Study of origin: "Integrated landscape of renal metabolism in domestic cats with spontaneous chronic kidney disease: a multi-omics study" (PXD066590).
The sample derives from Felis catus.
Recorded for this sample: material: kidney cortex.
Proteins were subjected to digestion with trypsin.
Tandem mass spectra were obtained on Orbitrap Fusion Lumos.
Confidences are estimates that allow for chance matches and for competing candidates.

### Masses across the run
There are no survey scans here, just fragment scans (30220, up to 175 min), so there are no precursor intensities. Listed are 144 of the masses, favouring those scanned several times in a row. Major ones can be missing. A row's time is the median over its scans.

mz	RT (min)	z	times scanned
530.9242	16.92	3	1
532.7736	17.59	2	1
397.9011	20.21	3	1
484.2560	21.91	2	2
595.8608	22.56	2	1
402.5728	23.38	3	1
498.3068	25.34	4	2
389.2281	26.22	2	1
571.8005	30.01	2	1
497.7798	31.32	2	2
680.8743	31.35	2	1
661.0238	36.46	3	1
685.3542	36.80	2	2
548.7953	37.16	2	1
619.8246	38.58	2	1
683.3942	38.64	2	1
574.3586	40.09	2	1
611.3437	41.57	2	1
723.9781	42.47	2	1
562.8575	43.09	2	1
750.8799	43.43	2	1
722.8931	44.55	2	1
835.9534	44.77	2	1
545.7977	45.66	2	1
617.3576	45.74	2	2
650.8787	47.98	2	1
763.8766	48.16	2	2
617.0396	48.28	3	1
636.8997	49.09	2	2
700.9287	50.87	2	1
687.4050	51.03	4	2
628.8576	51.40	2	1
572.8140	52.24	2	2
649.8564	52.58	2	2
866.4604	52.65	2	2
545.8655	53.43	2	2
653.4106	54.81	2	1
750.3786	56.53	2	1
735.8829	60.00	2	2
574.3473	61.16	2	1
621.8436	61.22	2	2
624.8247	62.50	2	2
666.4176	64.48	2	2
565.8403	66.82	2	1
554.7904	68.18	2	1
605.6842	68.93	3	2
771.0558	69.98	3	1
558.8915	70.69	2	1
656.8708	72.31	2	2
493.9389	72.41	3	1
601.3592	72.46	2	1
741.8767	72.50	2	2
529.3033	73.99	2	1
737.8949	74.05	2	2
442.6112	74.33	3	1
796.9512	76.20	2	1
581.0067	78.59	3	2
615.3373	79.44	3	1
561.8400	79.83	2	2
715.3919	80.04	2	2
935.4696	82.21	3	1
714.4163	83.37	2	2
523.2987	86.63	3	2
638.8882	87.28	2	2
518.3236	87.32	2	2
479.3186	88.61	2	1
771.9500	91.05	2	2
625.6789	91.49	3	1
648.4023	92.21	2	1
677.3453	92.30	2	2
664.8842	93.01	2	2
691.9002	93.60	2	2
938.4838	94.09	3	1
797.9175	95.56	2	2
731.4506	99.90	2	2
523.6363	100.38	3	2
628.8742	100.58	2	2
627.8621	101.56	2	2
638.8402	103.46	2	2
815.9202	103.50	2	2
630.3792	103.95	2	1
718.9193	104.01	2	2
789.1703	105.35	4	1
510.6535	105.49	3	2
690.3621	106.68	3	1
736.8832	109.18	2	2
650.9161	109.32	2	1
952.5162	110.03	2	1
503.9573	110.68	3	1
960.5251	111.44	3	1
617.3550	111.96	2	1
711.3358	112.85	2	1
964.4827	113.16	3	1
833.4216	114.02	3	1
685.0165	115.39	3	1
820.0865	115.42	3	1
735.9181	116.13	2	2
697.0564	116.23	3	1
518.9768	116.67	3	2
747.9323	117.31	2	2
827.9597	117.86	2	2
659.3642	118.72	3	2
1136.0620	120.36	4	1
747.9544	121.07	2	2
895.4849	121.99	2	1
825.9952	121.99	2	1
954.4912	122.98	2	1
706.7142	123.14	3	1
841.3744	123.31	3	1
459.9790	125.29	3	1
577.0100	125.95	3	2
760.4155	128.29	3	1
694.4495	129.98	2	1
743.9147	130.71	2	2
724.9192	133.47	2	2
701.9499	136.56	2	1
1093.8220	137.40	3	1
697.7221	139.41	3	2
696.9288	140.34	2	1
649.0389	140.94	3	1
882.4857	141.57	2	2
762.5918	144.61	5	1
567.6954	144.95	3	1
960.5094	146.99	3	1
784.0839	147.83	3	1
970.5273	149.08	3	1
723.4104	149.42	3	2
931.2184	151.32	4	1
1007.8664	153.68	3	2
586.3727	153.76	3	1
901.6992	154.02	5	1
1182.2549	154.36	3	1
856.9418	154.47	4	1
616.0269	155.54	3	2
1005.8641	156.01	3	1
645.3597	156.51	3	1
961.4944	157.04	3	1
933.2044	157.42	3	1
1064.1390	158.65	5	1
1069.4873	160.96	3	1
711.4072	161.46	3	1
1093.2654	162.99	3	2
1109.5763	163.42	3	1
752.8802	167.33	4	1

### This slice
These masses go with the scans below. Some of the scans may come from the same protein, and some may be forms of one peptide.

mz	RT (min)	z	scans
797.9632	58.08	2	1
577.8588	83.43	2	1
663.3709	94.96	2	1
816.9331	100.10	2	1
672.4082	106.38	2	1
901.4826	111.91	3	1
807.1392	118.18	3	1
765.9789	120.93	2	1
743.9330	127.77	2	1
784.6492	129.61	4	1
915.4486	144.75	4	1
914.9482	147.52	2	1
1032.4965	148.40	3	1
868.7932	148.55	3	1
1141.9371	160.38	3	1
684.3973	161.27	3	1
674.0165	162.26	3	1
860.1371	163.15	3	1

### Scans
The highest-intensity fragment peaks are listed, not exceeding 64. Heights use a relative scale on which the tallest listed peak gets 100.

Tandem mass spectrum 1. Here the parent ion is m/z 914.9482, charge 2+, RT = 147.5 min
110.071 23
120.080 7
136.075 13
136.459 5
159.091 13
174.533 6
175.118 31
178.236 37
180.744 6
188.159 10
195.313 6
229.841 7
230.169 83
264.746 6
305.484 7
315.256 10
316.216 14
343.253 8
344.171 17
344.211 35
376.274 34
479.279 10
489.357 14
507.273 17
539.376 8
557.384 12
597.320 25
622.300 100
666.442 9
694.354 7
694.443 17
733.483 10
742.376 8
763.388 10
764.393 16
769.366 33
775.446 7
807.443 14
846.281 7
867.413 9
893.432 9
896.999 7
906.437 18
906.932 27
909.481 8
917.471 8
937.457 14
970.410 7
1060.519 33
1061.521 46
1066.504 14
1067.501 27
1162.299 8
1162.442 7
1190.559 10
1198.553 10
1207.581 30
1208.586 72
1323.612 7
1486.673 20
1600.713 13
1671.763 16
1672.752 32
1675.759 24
Fragment matches:
175.118  y1
763.388  y6
1060.519  y9
1207.581  y10
344.211  b1
507.273  b2
622.300  b3
769.366  b4
937.457  b6
1066.504  b7
344.171  y2-NH3
1190.559  y10-NH3
316.216  a1
479.279  a2
906.437  p-NH3(2+)
120.080  Imm-F
136.075  Imm-Y
159.091  Imm-W
230.169  cleaved tag
906.932  p-NH3(2+)+i
Peptide candidates:
1. (+229.16)-NYDFPAEMTGLWR (prob. 99%)
Source protein: Chloride intracellular channel protein (CLIC5, A0ABI7Z8C3)

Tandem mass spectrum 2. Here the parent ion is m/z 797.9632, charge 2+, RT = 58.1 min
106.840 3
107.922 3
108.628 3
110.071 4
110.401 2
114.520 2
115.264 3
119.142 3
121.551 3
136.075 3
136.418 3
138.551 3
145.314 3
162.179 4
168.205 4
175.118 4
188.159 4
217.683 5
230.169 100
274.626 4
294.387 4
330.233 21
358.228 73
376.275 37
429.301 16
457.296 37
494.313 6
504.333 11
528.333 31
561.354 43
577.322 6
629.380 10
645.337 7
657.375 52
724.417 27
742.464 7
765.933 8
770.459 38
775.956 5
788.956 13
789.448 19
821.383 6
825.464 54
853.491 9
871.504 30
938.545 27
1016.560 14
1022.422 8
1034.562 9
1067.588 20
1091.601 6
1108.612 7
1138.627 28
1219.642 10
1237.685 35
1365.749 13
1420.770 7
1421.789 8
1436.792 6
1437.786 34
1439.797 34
Fragment matches:
376.275  y1
504.333  y2
561.354  y3
724.417  y4
825.464  y5
938.545  y6
1067.588  y7
1138.627  y8
1237.685  y9
358.228  b1
457.296  b2
528.333  b3
657.375  b4
770.459  b5
871.504  b6
1034.562  b7
1219.642  b9
853.491  b6-H2O
1016.560  b7-H2O
330.233  a1
429.301  a2
629.380  a4
742.464  a5
788.956  p-H2O(2+)
789.448  p-NH3(2+)
136.075  Imm-Y
230.169  cleaved tag
Peptide candidates:
1. (+229.16)-QVAEITYGQK(+229.16) (prob. 99%)
Source protein: Erlin (ERLIN2, A0ABI7ZYQ8)

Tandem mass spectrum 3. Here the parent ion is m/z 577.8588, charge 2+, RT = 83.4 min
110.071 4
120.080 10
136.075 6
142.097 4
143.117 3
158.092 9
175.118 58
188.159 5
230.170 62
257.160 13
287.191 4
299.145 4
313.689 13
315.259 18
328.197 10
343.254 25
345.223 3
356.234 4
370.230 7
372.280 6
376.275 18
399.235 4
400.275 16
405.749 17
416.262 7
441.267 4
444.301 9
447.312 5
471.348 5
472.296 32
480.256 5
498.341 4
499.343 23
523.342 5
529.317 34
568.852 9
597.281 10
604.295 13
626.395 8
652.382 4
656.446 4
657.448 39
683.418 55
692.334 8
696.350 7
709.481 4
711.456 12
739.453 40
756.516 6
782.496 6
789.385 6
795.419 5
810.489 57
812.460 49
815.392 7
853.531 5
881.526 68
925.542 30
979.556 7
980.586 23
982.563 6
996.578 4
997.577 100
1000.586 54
Fragment matches:
175.118  y1
345.223  y3
416.262  y4
626.395  y6
683.418  y7
812.460  y8
343.254  b1
472.296  b2
529.317  b3
739.453  b5
810.489  b6
881.526  b7
980.586  b8
158.092  y1-NH3
257.160  y2-NH3
328.197  y3-NH3
399.235  y4-NH3
315.259  a1
444.301  a2
711.456  a5
782.496  a6
853.531  a7
568.852  p-H2O(2+)
230.170  cleaved tag
Peptide candidates:
1. (+229.16)-LEGPLAAVR (prob. 99%)
Source protein: Aspartate dehydrogenase domain-containing protein (A0ABI8AL06)
Probable second peptide in the scan: (+229.16)-GIVPLAK(+229.16), 2+, precursor 578.40. Ions: y1 376.275, b2 400.275, y2 447.312, b3 499.343, y4 657.448, b5 709.481, y5 756.516

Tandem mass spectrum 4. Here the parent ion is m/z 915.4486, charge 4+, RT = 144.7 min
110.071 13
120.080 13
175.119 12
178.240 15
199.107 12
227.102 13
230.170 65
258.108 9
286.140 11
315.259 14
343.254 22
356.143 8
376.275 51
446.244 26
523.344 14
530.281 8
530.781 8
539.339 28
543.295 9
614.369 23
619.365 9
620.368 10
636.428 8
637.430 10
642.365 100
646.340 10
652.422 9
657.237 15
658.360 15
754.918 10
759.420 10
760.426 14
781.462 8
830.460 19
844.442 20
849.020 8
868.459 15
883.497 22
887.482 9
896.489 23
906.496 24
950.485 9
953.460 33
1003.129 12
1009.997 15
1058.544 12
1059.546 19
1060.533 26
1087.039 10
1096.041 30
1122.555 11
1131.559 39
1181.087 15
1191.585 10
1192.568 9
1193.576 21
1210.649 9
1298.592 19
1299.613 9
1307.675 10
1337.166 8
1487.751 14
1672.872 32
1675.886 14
Fragment matches:
175.119  y1
953.460  y16(2+)
1009.997  y17(2+)
1060.533  y18(2+)
1096.041  y19(2+)
1131.559  y20(2+)
1181.087  y21(2+)
446.244  b2
543.295  b3
642.365  b4
868.459  b6
1298.592  b10
1087.039  y19-H2O(2+)
1122.555  y20-H2O(2+)
614.369  a4
286.140  internal DVA
356.143  internal PEE
657.237  internal PEEGED
230.170  cleaved tag
Peptide candidates:
1. (+229.16)-TDPVPEEGEDVAATISATETLSEEEQQELRR (prob. 90%)
Source protein: Tumor protein D52 (TPD52, A0ABI7W8N9)

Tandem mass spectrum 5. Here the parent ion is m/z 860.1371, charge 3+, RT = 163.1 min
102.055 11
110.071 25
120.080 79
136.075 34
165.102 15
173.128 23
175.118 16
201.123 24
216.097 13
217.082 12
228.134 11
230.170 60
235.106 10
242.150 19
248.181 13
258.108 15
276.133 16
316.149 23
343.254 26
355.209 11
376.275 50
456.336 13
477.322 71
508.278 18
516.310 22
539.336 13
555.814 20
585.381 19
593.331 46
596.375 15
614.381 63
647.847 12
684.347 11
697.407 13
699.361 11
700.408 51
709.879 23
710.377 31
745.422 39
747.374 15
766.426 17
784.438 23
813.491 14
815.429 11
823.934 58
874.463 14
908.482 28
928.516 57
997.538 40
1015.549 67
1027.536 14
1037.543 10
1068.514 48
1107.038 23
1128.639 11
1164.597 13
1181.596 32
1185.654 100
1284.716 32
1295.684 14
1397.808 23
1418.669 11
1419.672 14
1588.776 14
Fragment matches:
376.275  y1
477.322  y2
614.381  y3
745.422  y4
908.482  y5
1068.514  y6
1181.596  y7
647.847  y8(2+)
343.254  b1
456.336  b2
585.381  b3
700.408  b4
813.491  b5
928.516  b6
1015.549  b7
1128.639  b8
1185.654  b9
1284.716  b10
1397.808  b11
596.375  y3-H2O
874.463  y13-H2O(2+)
173.128  internal SL-CO
201.123  internal SL
316.149  internal LDS
102.055  Imm-E
110.071  Imm-H
136.075  Imm-Y
230.170  cleaved tag
Peptide candidates:
1. (+229.16)-ILEDLDSLGVLIC(+57.02)YMHTK(+229.16) (prob. 99%)
Source protein: HotDog ACOT-type domain-containing protein (ACOT9, A0ABI7VY20)

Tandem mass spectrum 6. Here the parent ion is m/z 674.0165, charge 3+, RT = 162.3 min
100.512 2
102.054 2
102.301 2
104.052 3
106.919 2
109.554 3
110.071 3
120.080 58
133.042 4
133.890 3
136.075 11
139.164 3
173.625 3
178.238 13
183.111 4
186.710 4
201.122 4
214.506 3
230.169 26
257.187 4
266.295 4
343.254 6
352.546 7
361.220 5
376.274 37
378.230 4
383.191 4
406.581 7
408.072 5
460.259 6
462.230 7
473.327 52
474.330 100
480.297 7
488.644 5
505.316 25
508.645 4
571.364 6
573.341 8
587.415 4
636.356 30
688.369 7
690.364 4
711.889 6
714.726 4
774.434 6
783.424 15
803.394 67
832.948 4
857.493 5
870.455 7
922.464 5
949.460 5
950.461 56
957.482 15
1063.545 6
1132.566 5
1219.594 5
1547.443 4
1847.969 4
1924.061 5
Fragment matches:
376.274  y1
505.316  y2
636.356  y3
783.424  y4
870.455  y5
957.482  y6
460.259  b2
573.341  b3
688.369  b4
803.394  b5
950.461  b6
1063.545  b7
1132.566  b8-H2O
1219.594  b9-H2O
922.464  a6
183.111  internal LS-H2O
201.122  internal LS
102.054  Imm-E
104.052  Imm-M
120.080  Imm-F
230.169  cleaved tag
Peptide candidates:
1. (+229.16)-TEIDDFLSSFMEK(+229.16) (prob. 99%)
Source protein: VPS37 C-terminal domain-containing protein (VPS37A, A0ABI7YBA3)

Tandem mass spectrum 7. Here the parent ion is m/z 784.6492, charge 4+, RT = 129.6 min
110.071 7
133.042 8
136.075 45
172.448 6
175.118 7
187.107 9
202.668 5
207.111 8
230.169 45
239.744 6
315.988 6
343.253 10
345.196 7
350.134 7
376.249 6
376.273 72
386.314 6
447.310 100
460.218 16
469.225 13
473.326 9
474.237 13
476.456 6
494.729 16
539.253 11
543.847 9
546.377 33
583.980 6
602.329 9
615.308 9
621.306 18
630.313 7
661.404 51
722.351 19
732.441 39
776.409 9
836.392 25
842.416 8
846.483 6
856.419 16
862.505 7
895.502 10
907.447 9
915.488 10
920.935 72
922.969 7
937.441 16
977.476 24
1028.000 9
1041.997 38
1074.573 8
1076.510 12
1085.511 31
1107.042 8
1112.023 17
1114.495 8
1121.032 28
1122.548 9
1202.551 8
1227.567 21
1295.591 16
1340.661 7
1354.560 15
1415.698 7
Fragment matches:
376.273  y1
447.310  y2
546.377  y3
661.404  y4
732.441  y5
895.502  y6
345.196  b1
474.237  b2
621.306  b3
722.351  b4
836.392  b5
937.441  b6
1354.560  b10
856.419  b11(2+)
920.935  b12(2+)
977.476  b13(2+)
1041.997  b14(2+)
1085.511  b15(2+)
1121.032  b16(2+)
1202.551  b17(2+)
1295.591  b19(2+)
1076.510  b15-H2O(2+)
1112.023  b16-H2O(2+)
350.134  internal YAD
602.329  internal DK(+229.16)E
133.042  Imm-C(cam)
136.075  Imm-Y
230.169  cleaved tag
Peptide candidates:
1. (+229.16)-DEFTNTC(+57.02)AADK(+229.16)EIESAYADVAK(+229.16) (prob. 99%)
Source protein: Chloride intracellular channel protein (CLIC5, A0ABI7Z8C3)

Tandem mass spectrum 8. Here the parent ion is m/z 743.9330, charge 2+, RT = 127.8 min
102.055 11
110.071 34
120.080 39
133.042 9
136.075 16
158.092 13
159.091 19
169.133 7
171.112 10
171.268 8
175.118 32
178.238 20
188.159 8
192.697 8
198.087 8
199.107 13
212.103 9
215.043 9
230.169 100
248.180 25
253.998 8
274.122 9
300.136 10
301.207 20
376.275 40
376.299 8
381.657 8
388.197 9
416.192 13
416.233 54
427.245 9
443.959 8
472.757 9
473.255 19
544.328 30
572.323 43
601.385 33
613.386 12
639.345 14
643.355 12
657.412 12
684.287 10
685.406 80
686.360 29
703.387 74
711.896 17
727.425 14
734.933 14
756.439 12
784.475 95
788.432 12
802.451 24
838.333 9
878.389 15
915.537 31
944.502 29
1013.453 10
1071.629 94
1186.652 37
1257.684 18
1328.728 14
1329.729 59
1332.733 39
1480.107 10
Fragment matches:
175.118  y1
703.387  y7
802.451  y8
915.537  y9
1071.629  y11
1186.652  y12
301.207  b1
416.233  b2
473.255  b3
572.323  b4
685.406  b5
784.475  b6
158.092  y1-NH3
686.360  y7-NH3
544.328  a4
657.412  a5
734.933  p-H2O(2+)
171.112  internal GI
212.103  internal PGG
416.192  internal PGGFG
120.080  Imm-F
230.169  cleaved tag
Peptide candidates:
1. (+229.16)-ADGVLVPGGFGIR (prob. 99%)
Source protein: CTP synthase (CTPS2, A0ABI7W2S4)

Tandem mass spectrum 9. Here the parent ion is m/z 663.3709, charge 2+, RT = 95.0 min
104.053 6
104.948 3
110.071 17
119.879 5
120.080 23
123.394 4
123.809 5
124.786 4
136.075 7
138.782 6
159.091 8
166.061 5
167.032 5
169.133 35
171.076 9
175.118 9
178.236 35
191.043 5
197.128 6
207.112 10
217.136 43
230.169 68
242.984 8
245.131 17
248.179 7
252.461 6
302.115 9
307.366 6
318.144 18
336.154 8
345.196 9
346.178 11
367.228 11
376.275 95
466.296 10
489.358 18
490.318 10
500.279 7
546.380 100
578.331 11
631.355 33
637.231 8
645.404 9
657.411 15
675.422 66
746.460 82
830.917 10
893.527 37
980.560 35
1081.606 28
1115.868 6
Fragment matches: -
Peptide candidates: no confident match

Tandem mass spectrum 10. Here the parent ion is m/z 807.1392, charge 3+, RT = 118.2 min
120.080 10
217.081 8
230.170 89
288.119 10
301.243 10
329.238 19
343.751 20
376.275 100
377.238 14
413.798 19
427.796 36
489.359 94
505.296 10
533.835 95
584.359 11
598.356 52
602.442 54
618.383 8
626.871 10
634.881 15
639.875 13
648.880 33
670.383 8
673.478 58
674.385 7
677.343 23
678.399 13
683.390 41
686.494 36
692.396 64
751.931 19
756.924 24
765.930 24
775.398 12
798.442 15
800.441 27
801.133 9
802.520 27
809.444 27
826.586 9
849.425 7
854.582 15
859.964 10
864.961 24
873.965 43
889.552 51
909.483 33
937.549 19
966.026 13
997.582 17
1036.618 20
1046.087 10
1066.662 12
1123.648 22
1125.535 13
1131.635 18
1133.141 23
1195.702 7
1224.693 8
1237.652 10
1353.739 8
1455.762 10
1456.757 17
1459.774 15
Fragment matches:
376.275  y1
489.359  y2
602.442  y3
673.478  y4
802.520  y5
889.552  y6
1036.618  y7
1123.648  y8
1224.693  y9
1353.739  y10
1046.087  y15(2+)
329.238  b1
686.494  b2
343.751  b2(2+)
854.582  b4
427.796  b4(2+)
1066.662  b6
533.835  b6(2+)
1195.702  b7
598.356  b7(2+)
648.880  b8(2+)
692.396  b9(2+)
765.930  b10(2+)
809.444  b11(2+)
873.965  b12(2+)
909.483  b13(2+)
966.026  b14(2+)
639.875  b8-H2O(2+)
683.390  b9-H2O(2+)
756.924  b10-H2O(2+)
800.441  b11-H2O(2+)
864.961  b12-H2O(2+)
301.243  a1
826.586  a4
801.133  p-H2O(3+)
217.081  internal SE
288.119  internal SEA
120.080  Imm-F
230.170  cleaved tag
Peptide candidates:
1. (+229.16)-VK(+229.16)PAPDETSFSEALLK(+229.16) (prob. 99%)
Source protein: DZF domain-containing protein (ILF2, A0ABI7WRK6)

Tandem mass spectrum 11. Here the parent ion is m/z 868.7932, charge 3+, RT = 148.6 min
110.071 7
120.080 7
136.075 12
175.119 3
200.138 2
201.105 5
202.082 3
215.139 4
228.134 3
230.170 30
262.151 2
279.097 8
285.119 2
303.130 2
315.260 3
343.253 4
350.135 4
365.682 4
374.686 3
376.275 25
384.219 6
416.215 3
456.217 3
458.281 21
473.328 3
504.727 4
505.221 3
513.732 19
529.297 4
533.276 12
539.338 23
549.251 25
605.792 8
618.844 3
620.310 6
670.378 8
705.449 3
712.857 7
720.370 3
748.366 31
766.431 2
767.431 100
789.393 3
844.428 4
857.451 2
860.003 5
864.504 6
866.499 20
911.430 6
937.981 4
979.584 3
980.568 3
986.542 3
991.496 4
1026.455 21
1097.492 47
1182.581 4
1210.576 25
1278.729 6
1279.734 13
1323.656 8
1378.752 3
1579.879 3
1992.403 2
Fragment matches:
376.275  y1
539.338  y2
670.378  y3
767.431  y4
384.219  y4(2+)
866.499  y5
979.584  y6
533.276  b3
620.310  b4
748.366  b5
911.430  b6
1026.455  b7
1097.492  b8
1210.576  b9
1323.656  b10
720.370  a5
1182.581  a9
200.138  internal NL-CO
202.082  internal SN
215.139  internal IT
228.134  internal NL
279.097  internal YD
285.119  internal TSN-H2O
303.130  internal TSN
350.135  internal YDA
416.215  internal ITSN
136.075  Imm-Y
230.170  cleaved tag
Peptide candidates:
1. (+229.16)-TSDSQYDALITSNLVPMYK(+229.16) (prob. 99%)
Source protein: Ectonucleotide pyrophosphatase/phosphodiesterase family member 3 (ENPP3, A0ABI7XG65)

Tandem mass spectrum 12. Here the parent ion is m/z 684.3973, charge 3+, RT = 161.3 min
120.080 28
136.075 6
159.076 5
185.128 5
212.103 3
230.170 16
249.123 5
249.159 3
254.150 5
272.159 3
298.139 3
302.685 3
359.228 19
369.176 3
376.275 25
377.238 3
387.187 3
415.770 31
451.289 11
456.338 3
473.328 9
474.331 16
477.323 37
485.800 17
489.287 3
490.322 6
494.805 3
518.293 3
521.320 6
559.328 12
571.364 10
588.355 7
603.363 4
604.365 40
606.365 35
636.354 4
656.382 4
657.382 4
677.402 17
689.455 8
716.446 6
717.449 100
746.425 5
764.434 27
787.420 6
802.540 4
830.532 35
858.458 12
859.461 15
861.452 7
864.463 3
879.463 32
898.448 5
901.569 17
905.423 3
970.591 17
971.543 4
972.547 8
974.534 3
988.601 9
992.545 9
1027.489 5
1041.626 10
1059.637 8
Fragment matches:
376.275  y1
477.323  y2
606.365  y3
677.402  y4
764.434  y5
879.463  y6
992.545  y7
377.238  b1
490.322  b2
604.365  b3
717.449  b4
830.532  b5
901.569  b6
988.601  b7
1059.637  b8
588.355  y3-H2O
746.425  y5-H2O
861.452  y6-H2O
974.534  y7-H2O
970.591  b7-H2O
1041.626  b8-H2O
689.455  a4
802.540  a5
159.076  internal AS
185.128  internal LA
254.150  internal LAS-H2O
272.159  internal LAS
387.187  internal SALD
120.080  Imm-F
230.170  cleaved tag
Peptide candidates:
1. (+229.16)-FINLLASALDSAETK(+229.16) (prob. 99%)
Source protein: Kynureninase (KYNU, A0ABI7ZBI4)
Probable second peptide in the scan: (+229.16)-STAFFDEFTFLELTR, 3+, precursor 685.02. Ions: b3 489.287, y4 518.293, b4 636.354, b6 898.448, b7 1027.489

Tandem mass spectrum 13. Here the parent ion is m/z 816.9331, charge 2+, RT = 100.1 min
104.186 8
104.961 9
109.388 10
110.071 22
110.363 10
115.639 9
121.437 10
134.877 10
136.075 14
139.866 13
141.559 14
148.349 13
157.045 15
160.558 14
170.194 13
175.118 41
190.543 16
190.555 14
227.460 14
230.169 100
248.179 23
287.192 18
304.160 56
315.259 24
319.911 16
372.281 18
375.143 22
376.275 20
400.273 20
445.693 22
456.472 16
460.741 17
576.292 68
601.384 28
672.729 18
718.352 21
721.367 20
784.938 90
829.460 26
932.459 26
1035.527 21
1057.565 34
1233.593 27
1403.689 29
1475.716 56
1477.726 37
Fragment matches:
175.118  y1
576.292  y5
932.459  y8
1233.593  y11
287.192  b1
400.273  b2
829.460  b6
1057.565  b8
375.143  y3-NH3
372.281  a2
230.169  cleaved tag
Peptide candidates:
1. (+229.16)-GITAEQLDALGC(+57.02)R (prob. 99%)
Source protein: Queuine tRNA-ribosyltransferase catalytic subunit 1 (QTRT1, A0ABI8ALF0)

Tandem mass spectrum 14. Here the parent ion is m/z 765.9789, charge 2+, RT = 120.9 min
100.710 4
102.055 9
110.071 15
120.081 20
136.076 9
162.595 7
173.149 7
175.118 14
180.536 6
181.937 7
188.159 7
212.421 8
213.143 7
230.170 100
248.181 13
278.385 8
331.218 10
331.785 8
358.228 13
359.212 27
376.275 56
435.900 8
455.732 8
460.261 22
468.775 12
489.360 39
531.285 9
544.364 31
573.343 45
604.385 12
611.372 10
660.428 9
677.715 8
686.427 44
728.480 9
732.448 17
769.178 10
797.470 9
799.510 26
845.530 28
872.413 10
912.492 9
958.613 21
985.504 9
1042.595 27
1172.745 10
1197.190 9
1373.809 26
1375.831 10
Fragment matches:
376.275  y1
489.360  y2
604.385  y3
732.448  y4
845.530  y5
958.613  y6
1172.745  y8
359.212  b1
460.261  b2
573.343  b3
686.427  b4
799.510  b5
1042.595  b7
331.218  a1
102.055  Imm-E
230.170  cleaved tag
Peptide candidates:
1. (+229.16)-ETIIIQDLK(+229.16) (prob. 99%)
Source protein: Early endosome antigen 1 (EEA1, A0ABI7XHW7)

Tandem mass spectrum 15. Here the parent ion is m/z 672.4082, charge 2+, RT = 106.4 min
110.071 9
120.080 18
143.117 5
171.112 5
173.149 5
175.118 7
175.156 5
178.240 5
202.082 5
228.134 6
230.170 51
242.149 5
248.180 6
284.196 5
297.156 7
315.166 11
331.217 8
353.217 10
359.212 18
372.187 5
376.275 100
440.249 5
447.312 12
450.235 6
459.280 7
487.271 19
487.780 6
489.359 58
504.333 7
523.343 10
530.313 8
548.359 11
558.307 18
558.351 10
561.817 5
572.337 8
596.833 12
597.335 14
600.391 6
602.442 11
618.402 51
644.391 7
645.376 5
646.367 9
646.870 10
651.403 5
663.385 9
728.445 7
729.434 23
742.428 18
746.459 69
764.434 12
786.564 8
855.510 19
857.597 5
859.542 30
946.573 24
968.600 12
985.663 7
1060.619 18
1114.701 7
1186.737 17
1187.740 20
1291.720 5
Fragment matches:
376.275  y1
489.359  y2
618.402  y3
746.459  y4
859.542  y5
946.573  y6
1060.619  y7
171.112  b2
284.196  b3
600.391  y3-H2O
728.445  y4-H2O
729.434  y4-NH3
143.117  a2
202.082  internal NS
228.134  internal IN
242.149  internal LQ
297.156  internal INS-H2O
315.166  internal INS
372.187  internal GINS
230.170  cleaved tag
Peptide candidates:
1. LGINSLQELK(+229.16) (prob. 99%)
Source protein: Tumor protein D52 (TPD52, A0ABI7W8N9)

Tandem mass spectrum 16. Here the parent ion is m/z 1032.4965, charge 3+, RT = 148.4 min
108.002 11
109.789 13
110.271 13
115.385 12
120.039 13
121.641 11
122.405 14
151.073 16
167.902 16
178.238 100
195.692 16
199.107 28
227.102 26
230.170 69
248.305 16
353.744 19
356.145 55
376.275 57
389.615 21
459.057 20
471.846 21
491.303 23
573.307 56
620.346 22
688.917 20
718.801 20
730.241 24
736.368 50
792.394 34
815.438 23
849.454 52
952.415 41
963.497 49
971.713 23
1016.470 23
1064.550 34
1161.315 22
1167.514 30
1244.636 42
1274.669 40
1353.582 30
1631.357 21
Fragment matches:
376.275  y1
491.303  y2
620.346  y3
792.394  y5
952.415  y6
1167.514  y8
1353.582  y10
1016.470  y16(2+)
573.307  b3
736.368  b4
849.454  b5
963.497  b6
1064.550  b7
1274.669  b9
199.107  internal TP
227.102  internal PE
356.145  internal PEE
230.170  cleaved tag
Peptide candidates:
1. (+229.16)-LDDYLNTPLPEEIDANTC(+57.02)GDEDK(+229.16) (prob. 99%)
Source protein: Chloride intracellular channel protein (CLIC5, A0ABI7Z8C3)

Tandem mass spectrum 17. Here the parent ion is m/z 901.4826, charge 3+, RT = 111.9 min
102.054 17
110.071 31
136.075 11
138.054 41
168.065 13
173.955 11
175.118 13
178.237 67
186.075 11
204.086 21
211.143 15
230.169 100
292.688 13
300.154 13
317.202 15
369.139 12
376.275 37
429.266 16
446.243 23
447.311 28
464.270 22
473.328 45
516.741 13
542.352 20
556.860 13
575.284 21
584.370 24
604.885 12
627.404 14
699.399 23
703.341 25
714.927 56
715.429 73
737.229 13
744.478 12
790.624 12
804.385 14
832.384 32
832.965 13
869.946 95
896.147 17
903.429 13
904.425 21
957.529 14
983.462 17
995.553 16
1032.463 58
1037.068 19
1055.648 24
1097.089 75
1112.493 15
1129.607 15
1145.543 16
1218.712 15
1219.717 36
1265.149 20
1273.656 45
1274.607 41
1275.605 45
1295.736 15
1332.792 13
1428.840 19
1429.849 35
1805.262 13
Fragment matches:
376.275  y1
473.328  y2
1055.648  y7
1218.712  y8
1428.840  y10
714.927  y10(2+)
317.202  b1
446.243  b2
575.284  b3
703.341  b4
832.384  b5
903.429  b6
1032.463  b7
1145.543  b8
1274.607  b9
102.054  Imm-E
136.075  Imm-Y
230.169  cleaved tag
715.429  y10(2+)+i
1275.605  b9+i
Peptide candidates:
1. (+229.16)-SEEQEAELEPLYAQINRPK(+229.16) (prob. 99%)
Source protein: a variant or close relative of PID domain-containing protein (DAB1, A0ABI8A6X6)

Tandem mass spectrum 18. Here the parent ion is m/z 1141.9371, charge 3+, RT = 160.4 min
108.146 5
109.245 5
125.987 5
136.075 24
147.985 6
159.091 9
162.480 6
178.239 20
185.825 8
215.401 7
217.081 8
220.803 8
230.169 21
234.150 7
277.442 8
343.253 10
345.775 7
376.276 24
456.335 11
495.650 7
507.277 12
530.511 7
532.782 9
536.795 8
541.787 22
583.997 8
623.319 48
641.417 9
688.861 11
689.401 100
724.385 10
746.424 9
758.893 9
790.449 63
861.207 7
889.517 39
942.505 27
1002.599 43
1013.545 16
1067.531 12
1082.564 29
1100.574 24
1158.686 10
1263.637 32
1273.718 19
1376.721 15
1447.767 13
Fragment matches:
376.276  y1
689.401  y4
790.449  y5
889.517  y6
1002.599  y7
1158.686  y9
1273.718  y10
343.253  b1
456.335  b2
641.417  b4
942.505  b7
1013.545  b8
1100.574  b9
1263.637  b10
1376.721  b11
1447.767  b12
1082.564  b9-H2O
217.081  internal SE
136.075  Imm-Y
159.091  Imm-W
230.169  cleaved tag
Peptide candidates:
1. (+229.16)-ILGQEGDASYLASEISTWDGVIVTPSEK(+229.16) (prob. 99%)
Source protein: DZF domain-containing protein (ILF2, A0ABI7WRK6)

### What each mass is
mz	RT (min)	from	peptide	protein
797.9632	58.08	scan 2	(+229.16)-QVAEITYGQK(+229.16)	ERLIN2
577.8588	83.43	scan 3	(+229.16)-LEGPLAAVR	Aspartate dehydrogenase domain-containing protein (A0ABI8AL06)
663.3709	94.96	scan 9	unknown	-
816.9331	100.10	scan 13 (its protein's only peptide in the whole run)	(+229.16)-GITAEQLDALGC(+57.02)R	QTRT1 (rests on one peptide)
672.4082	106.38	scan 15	LGINSLQELK(+229.16)	TPD52
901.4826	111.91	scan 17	(+229.16)-SEEQEAELEPLYAQINRPK(+229.16)	a variant or close relative of DAB1
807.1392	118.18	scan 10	(+229.16)-VK(+229.16)PAPDETSFSEALLK(+229.16)	ILF2
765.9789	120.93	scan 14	(+229.16)-ETIIIQDLK(+229.16)	EEA1
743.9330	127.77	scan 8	(+229.16)-ADGVLVPGGFGIR	CTPS2
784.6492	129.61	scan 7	(+229.16)-DEFTNTC(+57.02)AADK(+229.16)EIESAYADVAK(+229.16)	CLIC5
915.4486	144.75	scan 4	(+229.16)-TDPVPEEGEDVAATISATETLSEEEQQELRR	TPD52
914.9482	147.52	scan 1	(+229.16)-NYDFPAEMTGLWR	CLIC5
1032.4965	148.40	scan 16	(+229.16)-LDDYLNTPLPEEIDANTC(+57.02)GDEDK(+229.16)	CLIC5
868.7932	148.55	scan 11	(+229.16)-TSDSQYDALITSNLVPMYK(+229.16)	ENPP3
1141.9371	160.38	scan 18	(+229.16)-ILGQEGDASYLASEISTWDGVIVTPSEK(+229.16)	ILF2
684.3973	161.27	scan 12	(+229.16)-FINLLASALDSAETK(+229.16)	KYNU
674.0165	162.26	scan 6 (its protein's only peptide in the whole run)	(+229.16)-TEIDDFLSSFMEK(+229.16)	VPS37A (rests on one peptide)
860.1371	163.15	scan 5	(+229.16)-ILEDLDSLGVLIC(+57.02)YMHTK(+229.16)	ACOT9

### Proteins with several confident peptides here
- Scans 1, 7 and 16: 3 peptides of Chloride intracellular channel protein (CLIC5, A0ABI7Z8C3). These scans cover residues 334-356, 391-403 and 412-433 of its 438 residues.
- Scans 4 and 15: 2 peptides of Tumor protein D52 (TPD52, A0ABI7W8N9). These scans cover residues 143-173 and 203-212 of its 338 residues.
- Scans 10 and 18: 2 peptides of DZF domain-containing protein (ILF2, A0ABI7WRK6). These scans cover residues 44-59 and 329-356 of its 390 residues.